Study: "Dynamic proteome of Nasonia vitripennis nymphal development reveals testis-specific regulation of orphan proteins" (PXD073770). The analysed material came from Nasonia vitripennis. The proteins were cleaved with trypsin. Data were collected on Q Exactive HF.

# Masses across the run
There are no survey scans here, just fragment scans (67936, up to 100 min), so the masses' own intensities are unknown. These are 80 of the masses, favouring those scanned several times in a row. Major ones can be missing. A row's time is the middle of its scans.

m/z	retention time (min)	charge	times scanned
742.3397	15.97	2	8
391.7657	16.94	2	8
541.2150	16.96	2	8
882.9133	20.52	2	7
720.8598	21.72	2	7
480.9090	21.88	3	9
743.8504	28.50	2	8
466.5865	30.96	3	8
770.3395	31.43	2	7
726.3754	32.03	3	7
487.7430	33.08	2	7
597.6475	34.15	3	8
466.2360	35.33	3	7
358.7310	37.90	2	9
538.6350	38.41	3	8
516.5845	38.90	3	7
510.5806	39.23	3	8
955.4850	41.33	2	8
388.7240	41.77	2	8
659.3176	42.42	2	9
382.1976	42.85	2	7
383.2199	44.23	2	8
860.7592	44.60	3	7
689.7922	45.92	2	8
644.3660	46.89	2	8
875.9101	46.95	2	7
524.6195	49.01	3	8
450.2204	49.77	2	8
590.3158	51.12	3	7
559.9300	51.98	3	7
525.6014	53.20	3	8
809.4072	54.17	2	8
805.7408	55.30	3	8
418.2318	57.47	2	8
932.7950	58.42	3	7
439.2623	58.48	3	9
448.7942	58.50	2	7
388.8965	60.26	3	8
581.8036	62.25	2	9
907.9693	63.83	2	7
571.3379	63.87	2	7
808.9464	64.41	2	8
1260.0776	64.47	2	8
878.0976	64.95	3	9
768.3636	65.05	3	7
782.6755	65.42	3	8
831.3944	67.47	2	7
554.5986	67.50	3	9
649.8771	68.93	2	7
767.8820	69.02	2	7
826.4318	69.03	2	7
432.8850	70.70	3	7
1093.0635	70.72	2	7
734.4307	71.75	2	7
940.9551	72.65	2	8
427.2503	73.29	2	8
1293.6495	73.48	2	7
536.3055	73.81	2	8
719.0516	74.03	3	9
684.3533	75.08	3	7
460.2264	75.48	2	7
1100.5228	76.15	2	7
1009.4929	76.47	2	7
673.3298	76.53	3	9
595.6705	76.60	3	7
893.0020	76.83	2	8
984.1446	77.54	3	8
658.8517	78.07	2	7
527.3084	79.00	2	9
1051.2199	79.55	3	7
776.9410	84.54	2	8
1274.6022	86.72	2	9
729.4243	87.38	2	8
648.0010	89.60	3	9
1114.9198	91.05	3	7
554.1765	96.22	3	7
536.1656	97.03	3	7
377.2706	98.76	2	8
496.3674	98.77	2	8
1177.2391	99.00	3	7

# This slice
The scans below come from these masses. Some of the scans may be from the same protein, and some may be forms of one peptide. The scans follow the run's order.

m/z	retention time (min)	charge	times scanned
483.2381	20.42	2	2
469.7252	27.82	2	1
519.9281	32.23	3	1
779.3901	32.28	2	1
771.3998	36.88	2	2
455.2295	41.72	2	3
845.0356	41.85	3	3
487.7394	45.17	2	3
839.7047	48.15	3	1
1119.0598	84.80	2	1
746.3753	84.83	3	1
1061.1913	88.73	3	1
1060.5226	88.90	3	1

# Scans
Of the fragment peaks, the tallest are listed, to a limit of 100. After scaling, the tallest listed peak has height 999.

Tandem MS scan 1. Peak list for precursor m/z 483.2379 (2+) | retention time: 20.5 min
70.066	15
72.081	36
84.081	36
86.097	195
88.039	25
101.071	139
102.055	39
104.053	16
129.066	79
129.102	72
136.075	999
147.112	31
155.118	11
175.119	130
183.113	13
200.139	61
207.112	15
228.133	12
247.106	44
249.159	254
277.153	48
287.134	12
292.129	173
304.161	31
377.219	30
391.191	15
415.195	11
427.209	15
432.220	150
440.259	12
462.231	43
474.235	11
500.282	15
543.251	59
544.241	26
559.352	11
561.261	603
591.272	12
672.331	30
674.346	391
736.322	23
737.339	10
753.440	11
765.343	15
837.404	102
Candidates:
- GAYIEQER - confident
Source protein: Proline dehydrogenase (A0A7M7QMS9)
Peak identities: imm(L/I) (86.097); a2 (101.071); imm(E) (102.055); b2 (129.066); imm(Y) (136.075); y1 (175.119); int(YI-CO) (249.159); int(YI) (277.153); y2-NH3 (287.134); b3 (292.129); y2 (304.161); y3-NH3 (415.195); y3 (432.220); prec-H2O++ (474.235); y4-H2O (543.251); y4-NH3 (544.241); y4 (561.261); y5 (674.346); y6 (837.404)

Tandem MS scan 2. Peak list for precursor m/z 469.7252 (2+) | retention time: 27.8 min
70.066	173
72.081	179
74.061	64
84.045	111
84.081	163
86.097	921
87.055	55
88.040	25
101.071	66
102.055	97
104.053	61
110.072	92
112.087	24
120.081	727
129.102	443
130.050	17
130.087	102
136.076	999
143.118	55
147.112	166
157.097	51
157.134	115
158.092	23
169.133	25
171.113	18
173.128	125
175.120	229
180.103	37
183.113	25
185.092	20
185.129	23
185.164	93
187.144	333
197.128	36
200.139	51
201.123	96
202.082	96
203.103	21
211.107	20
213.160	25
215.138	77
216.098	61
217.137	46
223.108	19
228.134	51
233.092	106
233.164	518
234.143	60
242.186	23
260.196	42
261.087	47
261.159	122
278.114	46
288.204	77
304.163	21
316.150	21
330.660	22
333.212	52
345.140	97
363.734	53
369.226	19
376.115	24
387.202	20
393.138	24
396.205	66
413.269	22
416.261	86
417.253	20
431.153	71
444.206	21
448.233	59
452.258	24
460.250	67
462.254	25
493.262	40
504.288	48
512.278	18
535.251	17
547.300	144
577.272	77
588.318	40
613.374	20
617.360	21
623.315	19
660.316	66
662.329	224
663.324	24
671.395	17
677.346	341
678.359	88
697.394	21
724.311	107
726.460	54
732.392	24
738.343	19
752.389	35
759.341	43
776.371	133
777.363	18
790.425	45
Candidates:
- TLM(ox)EC(cam)LR - confident
Source protein: Proline dehydrogenase (A0A7M7QMS9)
Peak identities: a1 (74.061); imm(E-H2O) (84.045); imm(L/I) (86.097); imm(E) (102.055); imm(M) (104.053); imm(R-NH3) (112.087); y1-NH3 (158.092); y1 (175.120); a2 (187.144); b2-H2O (197.128); b2 (215.138); y2 (288.204); y3 (448.233); y4 (577.272); y5-CH4SO (660.316); y5 (724.311)

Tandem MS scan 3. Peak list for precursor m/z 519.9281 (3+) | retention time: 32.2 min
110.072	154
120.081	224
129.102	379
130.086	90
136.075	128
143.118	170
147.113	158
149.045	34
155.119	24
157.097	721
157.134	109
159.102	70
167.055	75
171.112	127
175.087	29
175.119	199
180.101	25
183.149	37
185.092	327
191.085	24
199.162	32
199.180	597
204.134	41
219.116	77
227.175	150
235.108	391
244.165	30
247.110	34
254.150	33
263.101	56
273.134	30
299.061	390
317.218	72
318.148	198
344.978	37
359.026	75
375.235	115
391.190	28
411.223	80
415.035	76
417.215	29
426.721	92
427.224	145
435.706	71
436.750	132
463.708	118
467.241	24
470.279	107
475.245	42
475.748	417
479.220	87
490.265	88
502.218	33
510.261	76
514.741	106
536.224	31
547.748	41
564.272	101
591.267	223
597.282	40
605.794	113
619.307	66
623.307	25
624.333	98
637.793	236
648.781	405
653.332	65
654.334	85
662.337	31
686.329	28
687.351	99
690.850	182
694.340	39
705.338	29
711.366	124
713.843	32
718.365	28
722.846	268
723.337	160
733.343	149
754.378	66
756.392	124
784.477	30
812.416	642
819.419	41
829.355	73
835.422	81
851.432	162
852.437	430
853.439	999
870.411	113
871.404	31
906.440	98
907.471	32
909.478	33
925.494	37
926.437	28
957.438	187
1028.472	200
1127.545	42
Candidates:
- IGIM(ox)VASHNEDTVR - confident
Source protein: Proline dehydrogenase (A0A7M7QMS9)
Peak identities: imm(H) (110.072); a2 (143.118); b2 (171.112); y1 (175.119); y3 (375.235); y7++ (435.706); y8++ (479.220); y4 (490.265); y9++ (514.741); y10++ (564.272); y11-CH4SO++ (605.794); y5 (619.307); y11++ (637.793); y12-CH4SO++ (662.337); y13-CH4SO++ (690.850); y12++ (694.340); y13-H2O++ (713.843); y13++ (722.846); y6 (733.343); y7 (870.411); y8 (957.438); y9 (1028.472); y10 (1127.545)
Further peaks fit a co-eluting peptide: IITSGGVTYK (2+, m/z 519.79): y1 (147.113); b2 (227.175); y3 (411.223); y6 (624.333); y7 (711.366); y8 (812.416); y9 (925.494)

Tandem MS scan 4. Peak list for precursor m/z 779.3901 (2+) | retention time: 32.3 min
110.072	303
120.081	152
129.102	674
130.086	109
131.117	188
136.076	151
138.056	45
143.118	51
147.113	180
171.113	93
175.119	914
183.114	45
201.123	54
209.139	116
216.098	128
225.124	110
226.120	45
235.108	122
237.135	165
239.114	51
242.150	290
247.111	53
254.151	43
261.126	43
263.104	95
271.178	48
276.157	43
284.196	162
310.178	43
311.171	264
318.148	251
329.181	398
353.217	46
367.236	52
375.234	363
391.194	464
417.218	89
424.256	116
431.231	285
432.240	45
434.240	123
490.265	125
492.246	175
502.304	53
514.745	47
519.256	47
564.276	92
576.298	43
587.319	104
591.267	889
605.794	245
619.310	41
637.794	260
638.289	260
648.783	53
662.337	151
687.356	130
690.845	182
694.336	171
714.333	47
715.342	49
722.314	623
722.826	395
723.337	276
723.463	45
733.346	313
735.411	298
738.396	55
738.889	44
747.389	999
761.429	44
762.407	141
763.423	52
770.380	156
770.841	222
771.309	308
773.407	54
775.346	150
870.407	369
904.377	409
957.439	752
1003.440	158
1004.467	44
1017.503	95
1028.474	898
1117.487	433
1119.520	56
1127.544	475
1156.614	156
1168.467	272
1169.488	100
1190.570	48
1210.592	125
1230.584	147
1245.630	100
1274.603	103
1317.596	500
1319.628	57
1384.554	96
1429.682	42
Same neutral mass as scan 3, at another charge and at about the same time. Shared peaks include that scan's y7, y8, y9, y9++, y10, y10++, y11++ and y12++.
Candidates:
- IGIM(ox)VASHNEDTVR - confident
Source protein: Proline dehydrogenase (A0A7M7QMS9)
Peak identities: imm(H) (110.072); a2 (143.118); b2 (171.113); y1 (175.119); b3 (284.196); int(GIM(ox)) (318.148); b4-CH4SO (367.236); y3 (375.234); int(GIM(ox)V) (417.218); b4 (431.231); y4 (490.265); y9++ (514.745); y10++ (564.276); y11-CH4SO++ (605.794); y5 (619.310); y11++ (637.794); y12-CH4SO++ (662.337); y12++ (694.336); y13-NH3++ (714.333); y6-H2O (715.342); y6 (733.346); prec-CH4SO++ (747.389); b8-CH4SO (761.429); prec-H2O++ (770.380); y7 (870.407); y8 (957.439); y9 (1028.474); y10 (1127.544)
Further peaks fit a co-eluting peptide: LQSINVENNEENR (2+, m/z 779.88): b2 (242.150); b3 (329.181); y7 (904.377); y8 (1003.440); y9 (1117.487); y11 (1317.596)

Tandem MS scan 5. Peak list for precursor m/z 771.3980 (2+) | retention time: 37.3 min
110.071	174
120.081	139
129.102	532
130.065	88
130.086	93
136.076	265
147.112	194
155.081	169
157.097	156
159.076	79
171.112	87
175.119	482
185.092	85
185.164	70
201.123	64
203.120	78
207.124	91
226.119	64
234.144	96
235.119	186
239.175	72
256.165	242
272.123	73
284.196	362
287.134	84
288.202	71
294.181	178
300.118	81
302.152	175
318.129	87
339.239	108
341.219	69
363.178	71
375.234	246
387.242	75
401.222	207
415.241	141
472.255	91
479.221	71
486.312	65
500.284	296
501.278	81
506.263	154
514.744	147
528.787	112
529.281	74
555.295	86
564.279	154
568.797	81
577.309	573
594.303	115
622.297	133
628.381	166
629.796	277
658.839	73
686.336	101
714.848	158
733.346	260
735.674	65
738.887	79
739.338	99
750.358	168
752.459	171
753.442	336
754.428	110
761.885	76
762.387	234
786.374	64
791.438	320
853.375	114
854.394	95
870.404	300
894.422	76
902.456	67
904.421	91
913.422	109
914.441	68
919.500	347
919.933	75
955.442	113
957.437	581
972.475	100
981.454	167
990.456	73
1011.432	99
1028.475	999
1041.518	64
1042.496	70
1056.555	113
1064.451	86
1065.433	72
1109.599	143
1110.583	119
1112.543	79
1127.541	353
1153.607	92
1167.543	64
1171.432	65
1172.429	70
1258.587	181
Relative to scan 3, the neutral mass is about 15.98 Da lighter. Shared peaks include scan 3's y6, y7, y8, y8++, y9, y9++, y10 and y10++. Moved by the same mass, divided by the ion's charge: scan 3's y11++ to 629.796, y12++ to 686.336, y13++ to 714.848.
Candidates:
- IGIMVASHNEDTVR - fairly confident
Source protein: Proline dehydrogenase (A0A7M7QMS9)
Peak identities: imm(H) (110.071); b2 (171.112); y1 (175.119); b3 (284.196); int(GIM) (302.152); y3 (375.234); a4 (387.242); int(GIMV) (401.222); b4 (415.241); y4-H2O (472.255); y8++ (479.221); y9++ (514.744); y10++ (564.279); y11++ (629.796); y12++ (686.336); y13++ (714.848); y6 (733.346); prec-H2O++ (762.387); y7-NH3 (853.375); y7 (870.404); y8 (957.437); y9 (1028.475); y10 (1127.541); b11 (1167.543); y11 (1258.587)

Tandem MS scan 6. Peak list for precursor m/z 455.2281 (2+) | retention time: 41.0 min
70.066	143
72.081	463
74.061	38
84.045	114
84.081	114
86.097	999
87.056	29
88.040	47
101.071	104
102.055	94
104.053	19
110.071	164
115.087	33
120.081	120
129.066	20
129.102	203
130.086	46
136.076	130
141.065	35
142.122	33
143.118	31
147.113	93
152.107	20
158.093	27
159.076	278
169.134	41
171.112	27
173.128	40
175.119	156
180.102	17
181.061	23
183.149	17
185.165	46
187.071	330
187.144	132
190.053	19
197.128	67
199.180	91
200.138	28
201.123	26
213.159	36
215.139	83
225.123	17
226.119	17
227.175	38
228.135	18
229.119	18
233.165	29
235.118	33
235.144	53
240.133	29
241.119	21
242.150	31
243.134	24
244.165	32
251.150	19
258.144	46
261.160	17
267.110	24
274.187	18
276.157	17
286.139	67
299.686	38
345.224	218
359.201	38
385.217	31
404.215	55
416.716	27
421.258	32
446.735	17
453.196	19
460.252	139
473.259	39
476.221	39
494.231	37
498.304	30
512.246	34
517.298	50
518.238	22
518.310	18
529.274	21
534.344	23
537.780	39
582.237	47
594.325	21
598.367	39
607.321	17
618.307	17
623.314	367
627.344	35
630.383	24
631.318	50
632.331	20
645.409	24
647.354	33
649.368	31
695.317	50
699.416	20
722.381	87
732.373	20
Candidates:
- LTLEM(ox)MR - tentative
- LTLEMM(ox)R - doubtful
- DAVYDGLR at M+1 - doubtful
Source protein: Proline dehydrogenase (A0A7M7QMS9), if the peptide is right
Peak identities (best match): imm(T) (74.061); imm(E-H2O) (84.045); imm(L/I) (86.097); imm(E) (102.055); imm(M) (104.053); y1-NH3 (158.093); y1 (175.119); a2 (187.144); b2-H2O (197.128); b2 (215.139); y3 (453.196); y4-CH4SO (518.238); y4 (582.237); y5 (695.317); y6-CH4SO (732.373)

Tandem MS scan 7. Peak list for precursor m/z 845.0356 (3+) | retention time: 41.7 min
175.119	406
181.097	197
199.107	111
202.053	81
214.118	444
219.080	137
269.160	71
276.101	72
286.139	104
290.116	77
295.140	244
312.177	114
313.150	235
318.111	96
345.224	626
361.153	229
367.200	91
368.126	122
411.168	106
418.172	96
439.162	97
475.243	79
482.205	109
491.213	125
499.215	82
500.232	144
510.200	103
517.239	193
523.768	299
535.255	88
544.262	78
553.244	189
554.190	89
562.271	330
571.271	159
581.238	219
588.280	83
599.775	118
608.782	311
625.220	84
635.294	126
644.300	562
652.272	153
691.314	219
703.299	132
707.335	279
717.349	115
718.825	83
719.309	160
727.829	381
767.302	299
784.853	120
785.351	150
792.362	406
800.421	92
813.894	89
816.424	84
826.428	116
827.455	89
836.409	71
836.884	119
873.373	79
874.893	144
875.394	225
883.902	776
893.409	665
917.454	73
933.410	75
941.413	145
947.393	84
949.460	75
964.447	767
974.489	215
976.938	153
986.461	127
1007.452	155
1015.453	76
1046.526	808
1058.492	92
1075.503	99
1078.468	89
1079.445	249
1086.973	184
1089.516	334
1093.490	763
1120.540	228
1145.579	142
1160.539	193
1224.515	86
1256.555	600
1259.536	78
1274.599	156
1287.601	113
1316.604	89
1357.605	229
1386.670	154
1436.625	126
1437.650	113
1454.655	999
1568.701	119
Candidates:
- AAAM(ox)GYADPTNPTYEATTESYHR - confident
Source protein: Proline dehydrogenase (A0A7M7QMS9)
Peak identities: y1 (175.119); int(PT-H2O) (181.097); int(PT) (199.107); b3 (214.118); int(AM(ox)) (219.080); int(AM(ox)G) (276.101); int(AAM(ox)) (290.116); int(PTN-H2O) (295.140); y2 (312.177); int(PTN) (313.150); b4 (361.153); int(M(ox)GY) (368.126); b5 (418.172); int(AM(ox)GY) (439.162); y3 (475.243); int(PTYE) (491.213); b6-CH4SO (517.239); y4-H2O (544.262); a6 (553.244); y4 (562.271); b6 (581.238); b7-CH4SO (588.280); b7 (652.272); y5 (691.314); b8-CH4SO (703.299); y12-H2O++ (718.825); y12++ (727.829); b8 (767.302); y13++ (784.853); y13++ 13C (785.351); y6 (792.362); y15-H2O++ (874.893); y7-H2O (875.394); y15++ (883.902); y7 (893.409); y16++ (941.413); b10-H2O (947.393); y8 (964.447); y17++ (976.938); b11-CH4SO (1015.453); y19-NH3++ (1078.468); b11 (1079.445); y19++ (1086.973); y9 (1093.490); y10 (1256.555); b13-H2O (1259.536); y11 (1357.605); y12 (1454.655); y13 (1568.701)
Further peaks fit a co-eluting peptide: VGIM(ox)NADGTVNEEVAR (2+, m/z 845.91): y3 (345.224); y6 (717.349); y7 (816.424); y9 (974.489); y10 (1089.516); y12 (1274.599)

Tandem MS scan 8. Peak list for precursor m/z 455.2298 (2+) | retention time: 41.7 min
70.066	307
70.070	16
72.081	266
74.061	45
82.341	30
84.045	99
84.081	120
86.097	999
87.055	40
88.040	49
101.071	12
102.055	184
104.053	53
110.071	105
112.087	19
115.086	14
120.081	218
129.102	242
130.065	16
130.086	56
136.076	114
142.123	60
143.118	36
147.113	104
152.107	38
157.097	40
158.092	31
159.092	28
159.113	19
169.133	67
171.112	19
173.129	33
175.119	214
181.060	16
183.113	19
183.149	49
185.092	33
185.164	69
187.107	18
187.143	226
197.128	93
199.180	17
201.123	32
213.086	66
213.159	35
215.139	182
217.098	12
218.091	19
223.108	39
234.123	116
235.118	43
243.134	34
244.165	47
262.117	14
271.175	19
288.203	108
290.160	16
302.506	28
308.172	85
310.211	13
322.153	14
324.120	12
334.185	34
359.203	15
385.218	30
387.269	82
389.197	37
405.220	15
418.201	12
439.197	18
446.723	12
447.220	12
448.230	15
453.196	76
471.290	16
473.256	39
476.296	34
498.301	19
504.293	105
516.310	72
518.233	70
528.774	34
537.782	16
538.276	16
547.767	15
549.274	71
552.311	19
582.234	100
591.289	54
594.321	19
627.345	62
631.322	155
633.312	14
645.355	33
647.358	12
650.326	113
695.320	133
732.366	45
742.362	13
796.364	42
Candidates:
- LTLEMM(ox)R - fairly confident
- LTLEM(ox)MR - doubtful
Positional isomers that this scan does not fully resolve.
Source protein: Proline dehydrogenase (A0A7M7QMS9)
Peak identities (best match): imm(T) (74.061); imm(E-H2O) (84.045); imm(L/I) (86.097); imm(E) (102.055); imm(M) (104.053); imm(R-NH3) (112.087); y1-NH3 (158.092); y1 (175.119); a2 (187.143); b2-H2O (197.128); b2 (215.139); b3-H2O (310.211); y2 (322.153); y3-CH4SO (389.197); y3 (453.196); y4 (582.234); y5-CH4SO (631.322); y5 (695.320); y6-CH4SO (732.366); y6 (796.364)

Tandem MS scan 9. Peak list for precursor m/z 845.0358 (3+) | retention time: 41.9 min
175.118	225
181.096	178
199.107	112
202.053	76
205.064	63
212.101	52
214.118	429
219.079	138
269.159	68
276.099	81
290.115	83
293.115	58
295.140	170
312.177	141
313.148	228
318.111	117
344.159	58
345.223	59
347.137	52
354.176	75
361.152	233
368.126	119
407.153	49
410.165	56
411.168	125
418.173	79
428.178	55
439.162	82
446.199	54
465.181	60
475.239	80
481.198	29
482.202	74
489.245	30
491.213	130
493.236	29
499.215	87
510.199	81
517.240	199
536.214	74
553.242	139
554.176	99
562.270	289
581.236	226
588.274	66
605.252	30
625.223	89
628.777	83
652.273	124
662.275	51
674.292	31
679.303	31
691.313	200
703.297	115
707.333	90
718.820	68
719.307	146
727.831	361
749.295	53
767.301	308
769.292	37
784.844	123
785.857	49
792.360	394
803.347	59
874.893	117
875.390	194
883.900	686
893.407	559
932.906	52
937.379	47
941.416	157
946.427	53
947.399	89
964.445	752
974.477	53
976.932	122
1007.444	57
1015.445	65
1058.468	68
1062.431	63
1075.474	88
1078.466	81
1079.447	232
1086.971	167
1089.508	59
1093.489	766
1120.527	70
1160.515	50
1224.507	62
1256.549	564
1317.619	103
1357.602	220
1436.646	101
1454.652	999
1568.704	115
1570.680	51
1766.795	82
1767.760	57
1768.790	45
The same precursor as scan 7 and at about the same time. The peaks in common include scan 7's y12, y12++, y13, y13++, y15++, y16++, y17++ and y19++.
Candidates:
- AAAM(ox)GYADPTNPTYEATTESYHR - confident
Source protein: Proline dehydrogenase (A0A7M7QMS9)
Peak identities: y1 (175.118); int(PT-H2O) (181.096); int(PT) (199.107); int(M(ox)G) (205.064); int(NP) (212.101); b3 (214.118); int(AM(ox)) (219.079); int(AM(ox)G) (276.099); int(AAM(ox)) (290.115); int(YE) (293.115); int(PTN-H2O) (295.140); y2 (312.177); int(PTN) (313.148); int(AAM(ox)G) (347.137); b5-CH4SO (354.176); b4 (361.152); int(M(ox)GY) (368.126); int(GYAD) (407.153); b5 (418.173); int(DPTN) (428.178); int(AM(ox)GY) (439.162); y3 (475.239); int(PTYE) (491.213); b6-CH4SO (517.240); a6 (553.242); y4 (562.270); b6 (581.236); b7-CH4SO (588.274); y10++ (628.777); b7 (652.273); y5-NH3 (674.292); y11++ (679.303); y5 (691.313); y12-H2O++ (718.820); y12++ (727.831); b8-H2O (749.295); b8 (767.301); y13++ (784.844); y6 (792.360); y15-H2O++ (874.893); y7-H2O (875.390); y15++ (883.900); y7 (893.407); y16-NH3++ (932.906); y16++ (941.416); y8-H2O (946.427); y8 (964.445); y17++ (976.932); b11-CH4SO (1015.445); y18++ (1058.468); y9-H2O (1075.474); y19-NH3++ (1078.466); b11 (1079.447); y19++ (1086.971); y9 (1093.489); y10 (1256.549); y11 (1357.602); y12-H2O (1436.646); y12 (1454.652); y13 (1568.704); y15 (1766.795)

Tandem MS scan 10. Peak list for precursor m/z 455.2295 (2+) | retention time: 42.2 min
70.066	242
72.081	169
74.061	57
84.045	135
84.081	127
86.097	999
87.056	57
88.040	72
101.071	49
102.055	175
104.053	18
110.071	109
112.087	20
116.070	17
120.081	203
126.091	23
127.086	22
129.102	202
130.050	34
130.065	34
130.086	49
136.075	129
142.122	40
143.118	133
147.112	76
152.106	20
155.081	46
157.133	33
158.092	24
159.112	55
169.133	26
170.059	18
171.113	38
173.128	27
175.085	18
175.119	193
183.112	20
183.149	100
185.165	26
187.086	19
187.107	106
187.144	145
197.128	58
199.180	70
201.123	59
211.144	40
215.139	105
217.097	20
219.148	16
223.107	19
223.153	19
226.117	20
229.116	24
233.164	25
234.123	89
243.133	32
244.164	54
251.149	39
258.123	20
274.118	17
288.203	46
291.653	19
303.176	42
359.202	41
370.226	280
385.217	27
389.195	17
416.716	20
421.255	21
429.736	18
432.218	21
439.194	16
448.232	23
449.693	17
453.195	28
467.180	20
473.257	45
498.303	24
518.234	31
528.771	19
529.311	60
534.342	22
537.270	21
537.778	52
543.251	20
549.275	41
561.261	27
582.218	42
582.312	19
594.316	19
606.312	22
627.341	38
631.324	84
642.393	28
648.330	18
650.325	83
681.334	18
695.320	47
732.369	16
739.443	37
Candidates:
- LTLEM(ox)MR - tentative
- LTLEMM(ox)R - doubtful
Positional isomers that this scan does not fully resolve.
Source protein: Proline dehydrogenase (A0A7M7QMS9), if the peptide is right
Peak identities (best match): imm(T) (74.061); imm(E-H2O) (84.045); imm(L/I) (86.097); imm(E) (102.055); imm(M) (104.053); imm(R-NH3) (112.087); y1-NH3 (158.092); y1 (175.119); a2 (187.144); b2-H2O (197.128); b2 (215.139); y3-CH4SO (389.195); y3 (453.195); y5-CH4SO (631.324); y5 (695.320); y6-CH4SO (732.369)

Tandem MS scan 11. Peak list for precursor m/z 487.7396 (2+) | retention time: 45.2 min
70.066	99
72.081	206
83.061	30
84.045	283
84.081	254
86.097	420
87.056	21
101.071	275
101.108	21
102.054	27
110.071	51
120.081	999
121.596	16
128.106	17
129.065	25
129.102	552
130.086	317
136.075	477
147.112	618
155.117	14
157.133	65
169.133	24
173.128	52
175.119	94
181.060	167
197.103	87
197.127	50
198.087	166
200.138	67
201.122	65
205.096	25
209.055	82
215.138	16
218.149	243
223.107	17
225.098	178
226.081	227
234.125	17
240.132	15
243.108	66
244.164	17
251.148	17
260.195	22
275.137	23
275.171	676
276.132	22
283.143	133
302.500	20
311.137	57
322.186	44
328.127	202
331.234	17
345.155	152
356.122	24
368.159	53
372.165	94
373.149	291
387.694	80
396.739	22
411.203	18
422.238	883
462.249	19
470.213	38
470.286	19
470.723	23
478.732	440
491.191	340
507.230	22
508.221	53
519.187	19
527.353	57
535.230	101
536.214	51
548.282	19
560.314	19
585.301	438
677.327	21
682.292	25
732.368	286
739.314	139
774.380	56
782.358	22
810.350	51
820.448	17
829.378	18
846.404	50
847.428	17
Candidates:
- QNFYFGAK - confident
Source protein: Proline dehydrogenase (A0A7M7QMS9)
Peak identities: imm(Q-NH3) (84.045); imm(K-NH3) (84.081); imm(N) (87.056); a1 (101.071); imm(K) (101.108); imm(F) (120.081); int(GA) (129.065); y1-H2O (129.102); y1-NH3 (130.086); imm(Y) (136.075); y1 (147.112); y2-H2O (200.138); y2-NH3 (201.122); int(FG) (205.096); y2 (218.149); b2-H2O (225.098); b2-NH3 (226.081); b2 (243.108); y3 (275.171); int(FGA) (276.132); int(FY-CO) (283.143); int(FY) (311.137); int(YFG) (368.159); b3-H2O (372.165); b3-NH3 (373.149); y4 (422.238); prec-H2O++ (478.732); b4-H2O (535.230); b4-NH3 (536.214); y5 (585.301); b5-H2O (682.292); y6 (732.368); b6-H2O (739.314); b7-H2O (810.350); y7-NH3 (829.378); y7 (846.404)

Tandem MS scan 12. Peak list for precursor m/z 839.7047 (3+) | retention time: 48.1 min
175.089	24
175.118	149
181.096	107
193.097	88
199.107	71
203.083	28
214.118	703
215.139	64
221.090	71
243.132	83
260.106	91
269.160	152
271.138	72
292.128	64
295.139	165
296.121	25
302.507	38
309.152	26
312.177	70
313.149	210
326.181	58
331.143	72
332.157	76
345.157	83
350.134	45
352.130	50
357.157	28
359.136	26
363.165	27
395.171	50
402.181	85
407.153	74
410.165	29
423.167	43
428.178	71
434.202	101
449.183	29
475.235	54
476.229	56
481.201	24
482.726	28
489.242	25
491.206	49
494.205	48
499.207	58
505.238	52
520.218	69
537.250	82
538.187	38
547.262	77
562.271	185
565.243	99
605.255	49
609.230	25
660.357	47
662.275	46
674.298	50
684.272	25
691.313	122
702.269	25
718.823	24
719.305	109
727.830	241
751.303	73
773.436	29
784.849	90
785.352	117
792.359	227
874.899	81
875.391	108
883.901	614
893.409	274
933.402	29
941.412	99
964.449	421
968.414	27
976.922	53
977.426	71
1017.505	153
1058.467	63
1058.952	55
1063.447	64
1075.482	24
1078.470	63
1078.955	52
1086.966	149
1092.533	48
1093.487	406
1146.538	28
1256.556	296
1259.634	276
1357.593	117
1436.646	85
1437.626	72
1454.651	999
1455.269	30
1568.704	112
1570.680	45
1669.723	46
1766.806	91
Compared with scan 7, the neutral mass is about 15.99 Da lighter. Shared peaks include scan 7's y12, y12++, y13, y13++, y15++, y16++, y17++ and y19++. Shifted by that mass: that scan's b4 to 345.157, b5 to 402.181, b6 to 565.243, b8 to 751.303, b11 to 1063.447.
Candidates:
- AAAMGYADPTNPTYEATTESYHR - confident
Source protein: Proline dehydrogenase (A0A7M7QMS9)
Peak identities: int(AM-CO) (175.089); y1 (175.118); int(PT-H2O) (181.096); int(GY-CO) (193.097); int(PT) (199.107); int(AM) (203.083); b3 (214.118); int(GY) (221.090); int(AMG) (260.106); int(GYA) (292.128); int(PTN-H2O) (295.139); y2 (312.177); int(PTN) (313.149); int(AAMG) (331.143); b4 (345.157); int(YAD) (350.134); int(MGY) (352.130); b5 (402.181); int(GYAD) (407.153); int(AMGY) (423.167); int(DPTN) (428.178); y3 (475.235); y8++ (482.726); a6 (537.250); y4 (562.271); b6 (565.243); y5 (691.313); y12-H2O++ (718.823); y12++ (727.830); b8 (751.303); y13++ (784.849); y13++ 13C (785.352); y6 (792.359); y15-H2O++ (874.899); y7-H2O (875.391); y15++ (883.901); y7 (893.409); y16++ (941.412); y8 (964.449); y17-NH3++ (968.414); y17++ (976.922); y17++ 13C (977.426); y18++ (1058.467); b11 (1063.447); y9-H2O (1075.482); y19-NH3++ (1078.470); y19++ (1086.966); y9 (1093.487); y10 (1256.556); y11 (1357.593); y12-H2O (1436.646); y12-NH3 (1437.626); y12 (1454.651); y13 (1568.704); y14 (1669.723); y15 (1766.806)

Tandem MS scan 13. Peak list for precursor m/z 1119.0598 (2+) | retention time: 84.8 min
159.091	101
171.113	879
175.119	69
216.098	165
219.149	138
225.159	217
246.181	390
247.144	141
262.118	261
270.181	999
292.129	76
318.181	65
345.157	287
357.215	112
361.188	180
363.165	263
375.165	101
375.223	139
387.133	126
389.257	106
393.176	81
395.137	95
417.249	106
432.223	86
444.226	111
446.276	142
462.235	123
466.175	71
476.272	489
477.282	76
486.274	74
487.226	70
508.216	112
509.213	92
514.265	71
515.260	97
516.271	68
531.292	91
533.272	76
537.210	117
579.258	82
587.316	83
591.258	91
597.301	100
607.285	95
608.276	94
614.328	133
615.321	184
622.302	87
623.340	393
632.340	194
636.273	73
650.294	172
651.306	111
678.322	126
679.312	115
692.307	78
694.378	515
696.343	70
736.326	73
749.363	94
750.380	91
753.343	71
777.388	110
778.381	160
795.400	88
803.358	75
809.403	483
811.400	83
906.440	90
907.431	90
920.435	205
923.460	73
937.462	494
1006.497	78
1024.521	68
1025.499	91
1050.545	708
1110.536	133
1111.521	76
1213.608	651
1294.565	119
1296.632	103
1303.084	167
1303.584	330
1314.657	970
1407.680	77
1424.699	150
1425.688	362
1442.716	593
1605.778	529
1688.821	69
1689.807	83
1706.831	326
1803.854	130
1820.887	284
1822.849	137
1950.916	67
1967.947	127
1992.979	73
Candidates:
- AVVFNTYQTYLQDAFTEVK - confident
Source protein: Proline dehydrogenase (A0A7M7QMS9)
Peak identities: b2 (171.113); int(NT) (216.098); int(VF-CO) (219.149); y2 (246.181); int(VF) (247.144); int(FN) (262.118); b3 (270.181); int(YQ) (292.129); int(FNT-H2O) (345.157); y3-H2O (357.215); int(VFN) (361.188); int(FNT) (363.165); int(TYQ-H2O) (375.165); y3 (375.223); a4 (389.257); int(TYQ) (393.176); b4 (417.249); int(VFNT) (462.235); y4 (476.272); b5-NH3 (514.265); b5 (531.292); b6-H2O (614.328); y5 (623.340); b6 (632.340); y6 (694.378); b7-H2O (777.388); b7-NH3 (778.381); b7 (795.400); y7 (809.403); b8-NH3 (906.440); y8-NH3 (920.435); b8 (923.460); y8 (937.462); b9-H2O (1006.497); y17-NH3++ (1025.499); y9 (1050.545); prec-NH3++ (1110.536); y10 (1213.608); y11 (1314.657); y12-H2O (1424.699); y12-NH3 (1425.688); y12 (1442.716); y13 (1605.778); y14-H2O (1688.821); y14-NH3 (1689.807); y14 (1706.831); y15-NH3 (1803.854); y16-NH3 (1950.916); y16 (1967.947)

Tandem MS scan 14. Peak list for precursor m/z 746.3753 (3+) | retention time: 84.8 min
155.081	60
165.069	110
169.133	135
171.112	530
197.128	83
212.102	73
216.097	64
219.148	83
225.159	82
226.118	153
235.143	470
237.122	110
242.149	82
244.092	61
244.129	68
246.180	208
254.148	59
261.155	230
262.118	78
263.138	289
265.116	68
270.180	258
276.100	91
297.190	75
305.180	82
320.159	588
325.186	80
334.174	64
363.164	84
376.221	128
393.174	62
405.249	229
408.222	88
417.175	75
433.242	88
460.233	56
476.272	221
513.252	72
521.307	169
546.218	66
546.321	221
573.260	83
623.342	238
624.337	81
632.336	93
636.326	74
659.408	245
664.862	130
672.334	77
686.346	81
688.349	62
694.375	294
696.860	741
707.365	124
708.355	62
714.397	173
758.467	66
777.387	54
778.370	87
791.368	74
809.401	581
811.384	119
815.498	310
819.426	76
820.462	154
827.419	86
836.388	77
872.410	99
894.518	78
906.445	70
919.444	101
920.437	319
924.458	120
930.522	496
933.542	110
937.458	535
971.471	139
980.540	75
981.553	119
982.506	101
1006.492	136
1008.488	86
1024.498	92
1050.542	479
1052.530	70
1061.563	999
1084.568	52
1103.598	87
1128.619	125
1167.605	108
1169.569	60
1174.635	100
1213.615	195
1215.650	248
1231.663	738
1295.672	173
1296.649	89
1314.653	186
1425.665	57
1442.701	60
The same neutral mass as scan 13, in a different charge state and at about the same time. Recurring here: scan 13's y5, y6, y7, y8, y9, y10, y11 and y12.
Candidates:
- AVVFNTYQTYLQDAFTEVK - confident
Source protein: Proline dehydrogenase (A0A7M7QMS9)
Peak identities: b2 (171.112); y2 (246.180); b3 (270.180); int(AFT) (320.159); int(FNT) (363.164); int(TYQ) (393.174); y8-H2O++ (460.233); y4 (476.272); y5 (623.342); b6 (632.336); y6 (694.375); b7-H2O (777.387); b7-NH3 (778.370); y7 (809.401); y8-H2O (919.444); y8-NH3 (920.437); y8 (937.458); b9-H2O (1006.492); b9 (1024.498); y9 (1050.542); y10 (1213.615); y11-H2O (1296.649); y11 (1314.653); y12 (1442.701)

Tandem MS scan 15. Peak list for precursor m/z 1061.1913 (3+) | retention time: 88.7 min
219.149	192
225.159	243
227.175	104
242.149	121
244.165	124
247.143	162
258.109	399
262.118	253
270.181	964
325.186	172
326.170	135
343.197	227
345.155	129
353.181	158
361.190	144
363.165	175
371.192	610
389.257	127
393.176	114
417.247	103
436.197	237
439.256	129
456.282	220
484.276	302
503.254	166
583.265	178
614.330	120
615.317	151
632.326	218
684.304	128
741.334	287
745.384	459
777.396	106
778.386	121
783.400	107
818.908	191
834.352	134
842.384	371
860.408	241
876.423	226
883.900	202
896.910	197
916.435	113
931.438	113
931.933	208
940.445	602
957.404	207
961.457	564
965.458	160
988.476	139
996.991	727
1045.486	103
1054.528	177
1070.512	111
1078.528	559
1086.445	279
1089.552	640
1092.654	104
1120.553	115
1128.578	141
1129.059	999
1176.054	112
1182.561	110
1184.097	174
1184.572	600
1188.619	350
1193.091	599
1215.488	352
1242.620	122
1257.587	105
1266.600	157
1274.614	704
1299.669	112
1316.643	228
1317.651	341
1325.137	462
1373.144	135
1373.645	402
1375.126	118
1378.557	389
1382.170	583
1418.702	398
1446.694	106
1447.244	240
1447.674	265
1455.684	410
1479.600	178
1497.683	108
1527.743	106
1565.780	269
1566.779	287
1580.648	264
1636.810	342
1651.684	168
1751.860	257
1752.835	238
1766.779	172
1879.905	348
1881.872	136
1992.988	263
Candidates:
- AVVFNTYQTYLQDAFTEVKTDLEQAER at M+2 - confident
Source protein: Proline dehydrogenase (A0A7M7QMS9)
Peak identities: int(VF-CO) (219.149); int(LQ) (242.149); int(VF) (247.143); int(EQ) (258.109); int(FN) (262.118); b3 (270.181); int(FNT-H2O) (345.155); int(LEQ-H2O) (353.181); int(FNT) (363.165); int(LEQ) (371.192); a4 (389.257); int(TYQ) (393.176); b4 (417.247); y4 (503.254); b6-H2O (614.330); b6-NH3 (615.317); y6 (745.384); b7-H2O (777.396); b7-NH3 (778.386); y13++ (783.400); y14++ (818.908); y7-H2O (842.384); y7 (860.408); y15++ (876.423); y16-H2O++ (931.438); y16-NH3++ (931.933); y16++ (940.445); y8 (961.457); y17-NH3++ (988.476); y17++ (996.991); prec-H2O+++ (1054.528); y18++ (1078.528); y9 (1089.552); y19-NH3++ (1120.553); y19++ (1129.059); y20-H2O++ (1184.097); y20-NH3++ (1184.572); y10 (1188.619); y20++ (1193.091); b22++ (1274.614); y11-H2O (1299.669); y22-NH3++ (1316.643); y11 (1317.651); y22++ (1325.137); y23-H2O++ (1373.144); y23-NH3++ (1373.645); y23++ (1382.170); y12 (1418.702); y24-H2O++ (1446.694); y24++ (1455.684); y13 (1565.780); y13 13C (1566.779); y14 (1636.810); y15 (1751.860); y16 (1879.905); y17 (1992.988)

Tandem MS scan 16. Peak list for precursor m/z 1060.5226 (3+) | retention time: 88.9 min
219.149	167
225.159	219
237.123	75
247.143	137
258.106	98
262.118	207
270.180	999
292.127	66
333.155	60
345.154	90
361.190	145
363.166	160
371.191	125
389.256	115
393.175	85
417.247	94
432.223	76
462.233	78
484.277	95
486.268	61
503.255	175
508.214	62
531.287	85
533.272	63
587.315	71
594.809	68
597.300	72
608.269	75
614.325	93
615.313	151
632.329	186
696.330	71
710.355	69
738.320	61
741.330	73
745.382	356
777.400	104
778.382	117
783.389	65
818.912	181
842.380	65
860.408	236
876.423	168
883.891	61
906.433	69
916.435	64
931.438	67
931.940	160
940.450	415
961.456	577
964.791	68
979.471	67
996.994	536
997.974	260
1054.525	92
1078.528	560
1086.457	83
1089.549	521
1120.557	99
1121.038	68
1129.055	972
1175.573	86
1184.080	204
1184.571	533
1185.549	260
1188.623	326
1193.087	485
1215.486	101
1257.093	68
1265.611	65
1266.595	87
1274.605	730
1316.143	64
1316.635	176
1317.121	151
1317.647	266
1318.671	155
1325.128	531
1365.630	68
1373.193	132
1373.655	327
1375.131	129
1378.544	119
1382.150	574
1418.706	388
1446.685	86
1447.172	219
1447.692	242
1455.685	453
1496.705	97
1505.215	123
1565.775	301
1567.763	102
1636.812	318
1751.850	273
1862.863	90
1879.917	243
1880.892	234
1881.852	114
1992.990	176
Compared with scan 13, this peptide measures about 942.44 Da heavier. Shared peaks include that scan's b3, b4, b5 and b6. Shifted by that mass: that scan's y2 to 1188.623 (y10 here), y3 to 1317.647 (y11 here), y4 to 1418.706 (y12 here), y5 to 1565.775 (y13 here), y6 to 1636.812 (y14 here).
Candidates:
- AVVFNTYQTYLQDAFTEVKTDLEQAER - confident
Source protein: Proline dehydrogenase (A0A7M7QMS9)
Peak identities: int(VF-CO) (219.149); int(VF) (247.143); int(EQ) (258.106); int(FN) (262.118); b3 (270.180); int(YQ) (292.127); int(FNT-H2O) (345.154); int(FNT) (363.166); int(LEQ) (371.191); a4 (389.256); int(TYQ) (393.175); b4 (417.247); int(VFNT) (462.233); y4 (503.255); b5 (531.287); y10++ (594.809); b6-H2O (614.325); b6-NH3 (615.313); b6 (632.329); y6 (745.382); b7-H2O (777.400); b7-NH3 (778.382); y13++ (783.389); y14++ (818.912); y7 (860.408); y15++ (876.423); b8-NH3 (906.433); y16-H2O++ (931.438); y16-NH3++ (931.940); y16++ (940.450); y8 (961.456); y17++ (996.994); prec-H2O+++ (1054.525); y18++ (1078.528); y9 (1089.549); y19++ (1129.055); y20-H2O++ (1184.080); y20-NH3++ (1184.571); y10 (1188.623); y20++ (1193.087); b22-H2O++ (1265.611); y21++ (1274.605); y22-H2O++ (1316.143); y22-NH3++ (1316.635); y11 (1317.647); y22++ (1325.128); y23-NH3++ (1373.655); y23++ (1382.150); y12 (1418.706); y24-H2O++ (1446.685); y24-NH3++ (1447.172); y24++ (1455.685); y25-NH3++ (1496.705); y25++ (1505.215); y13 (1565.775); y14 (1636.812); y15 (1751.850); b16 (1862.863); y16 (1879.917); y17 (1992.990)

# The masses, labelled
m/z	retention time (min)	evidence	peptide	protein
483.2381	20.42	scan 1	GAYIEQER	Proline dehydrogenase (A0A7M7QMS9)
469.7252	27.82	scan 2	TLM(ox)EC(cam)LR	Proline dehydrogenase (A0A7M7QMS9)
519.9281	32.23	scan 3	IGIM(ox)VASHNEDTVR	Proline dehydrogenase (A0A7M7QMS9)
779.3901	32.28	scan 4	IGIM(ox)VASHNEDTVR	Proline dehydrogenase (A0A7M7QMS9)
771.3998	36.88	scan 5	IGIMVASHNEDTVR	Proline dehydrogenase (A0A7M7QMS9)
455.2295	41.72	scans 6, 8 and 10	LTLEMM(ox)R (site uncertain)	Proline dehydrogenase (A0A7M7QMS9)
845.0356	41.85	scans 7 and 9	AAAM(ox)GYADPTNPTYEATTESYHR	Proline dehydrogenase (A0A7M7QMS9)
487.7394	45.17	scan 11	QNFYFGAK	Proline dehydrogenase (A0A7M7QMS9)
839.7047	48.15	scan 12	AAAMGYADPTNPTYEATTESYHR	Proline dehydrogenase (A0A7M7QMS9)
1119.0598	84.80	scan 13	AVVFNTYQTYLQDAFTEVK	Proline dehydrogenase (A0A7M7QMS9)
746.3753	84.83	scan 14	AVVFNTYQTYLQDAFTEVK	Proline dehydrogenase (A0A7M7QMS9)
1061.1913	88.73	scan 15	AVVFNTYQTYLQDAFTEVKTDLEQAER at M+2	Proline dehydrogenase (A0A7M7QMS9)
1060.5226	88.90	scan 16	AVVFNTYQTYLQDAFTEVKTDLEQAER	Proline dehydrogenase (A0A7M7QMS9)

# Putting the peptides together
- Scans 1, 2, 3, 4, 5, 7, 8, 9, 11, 12, 13, 14, 15 and 16: 8 peptides of Proline dehydrogenase (A0A7M7QMS9). These scans cover residues 391-397, 404-438, 442-449, 452-481 and 496-509 of its 611 residues. Scans 6 and 10 may belong here too.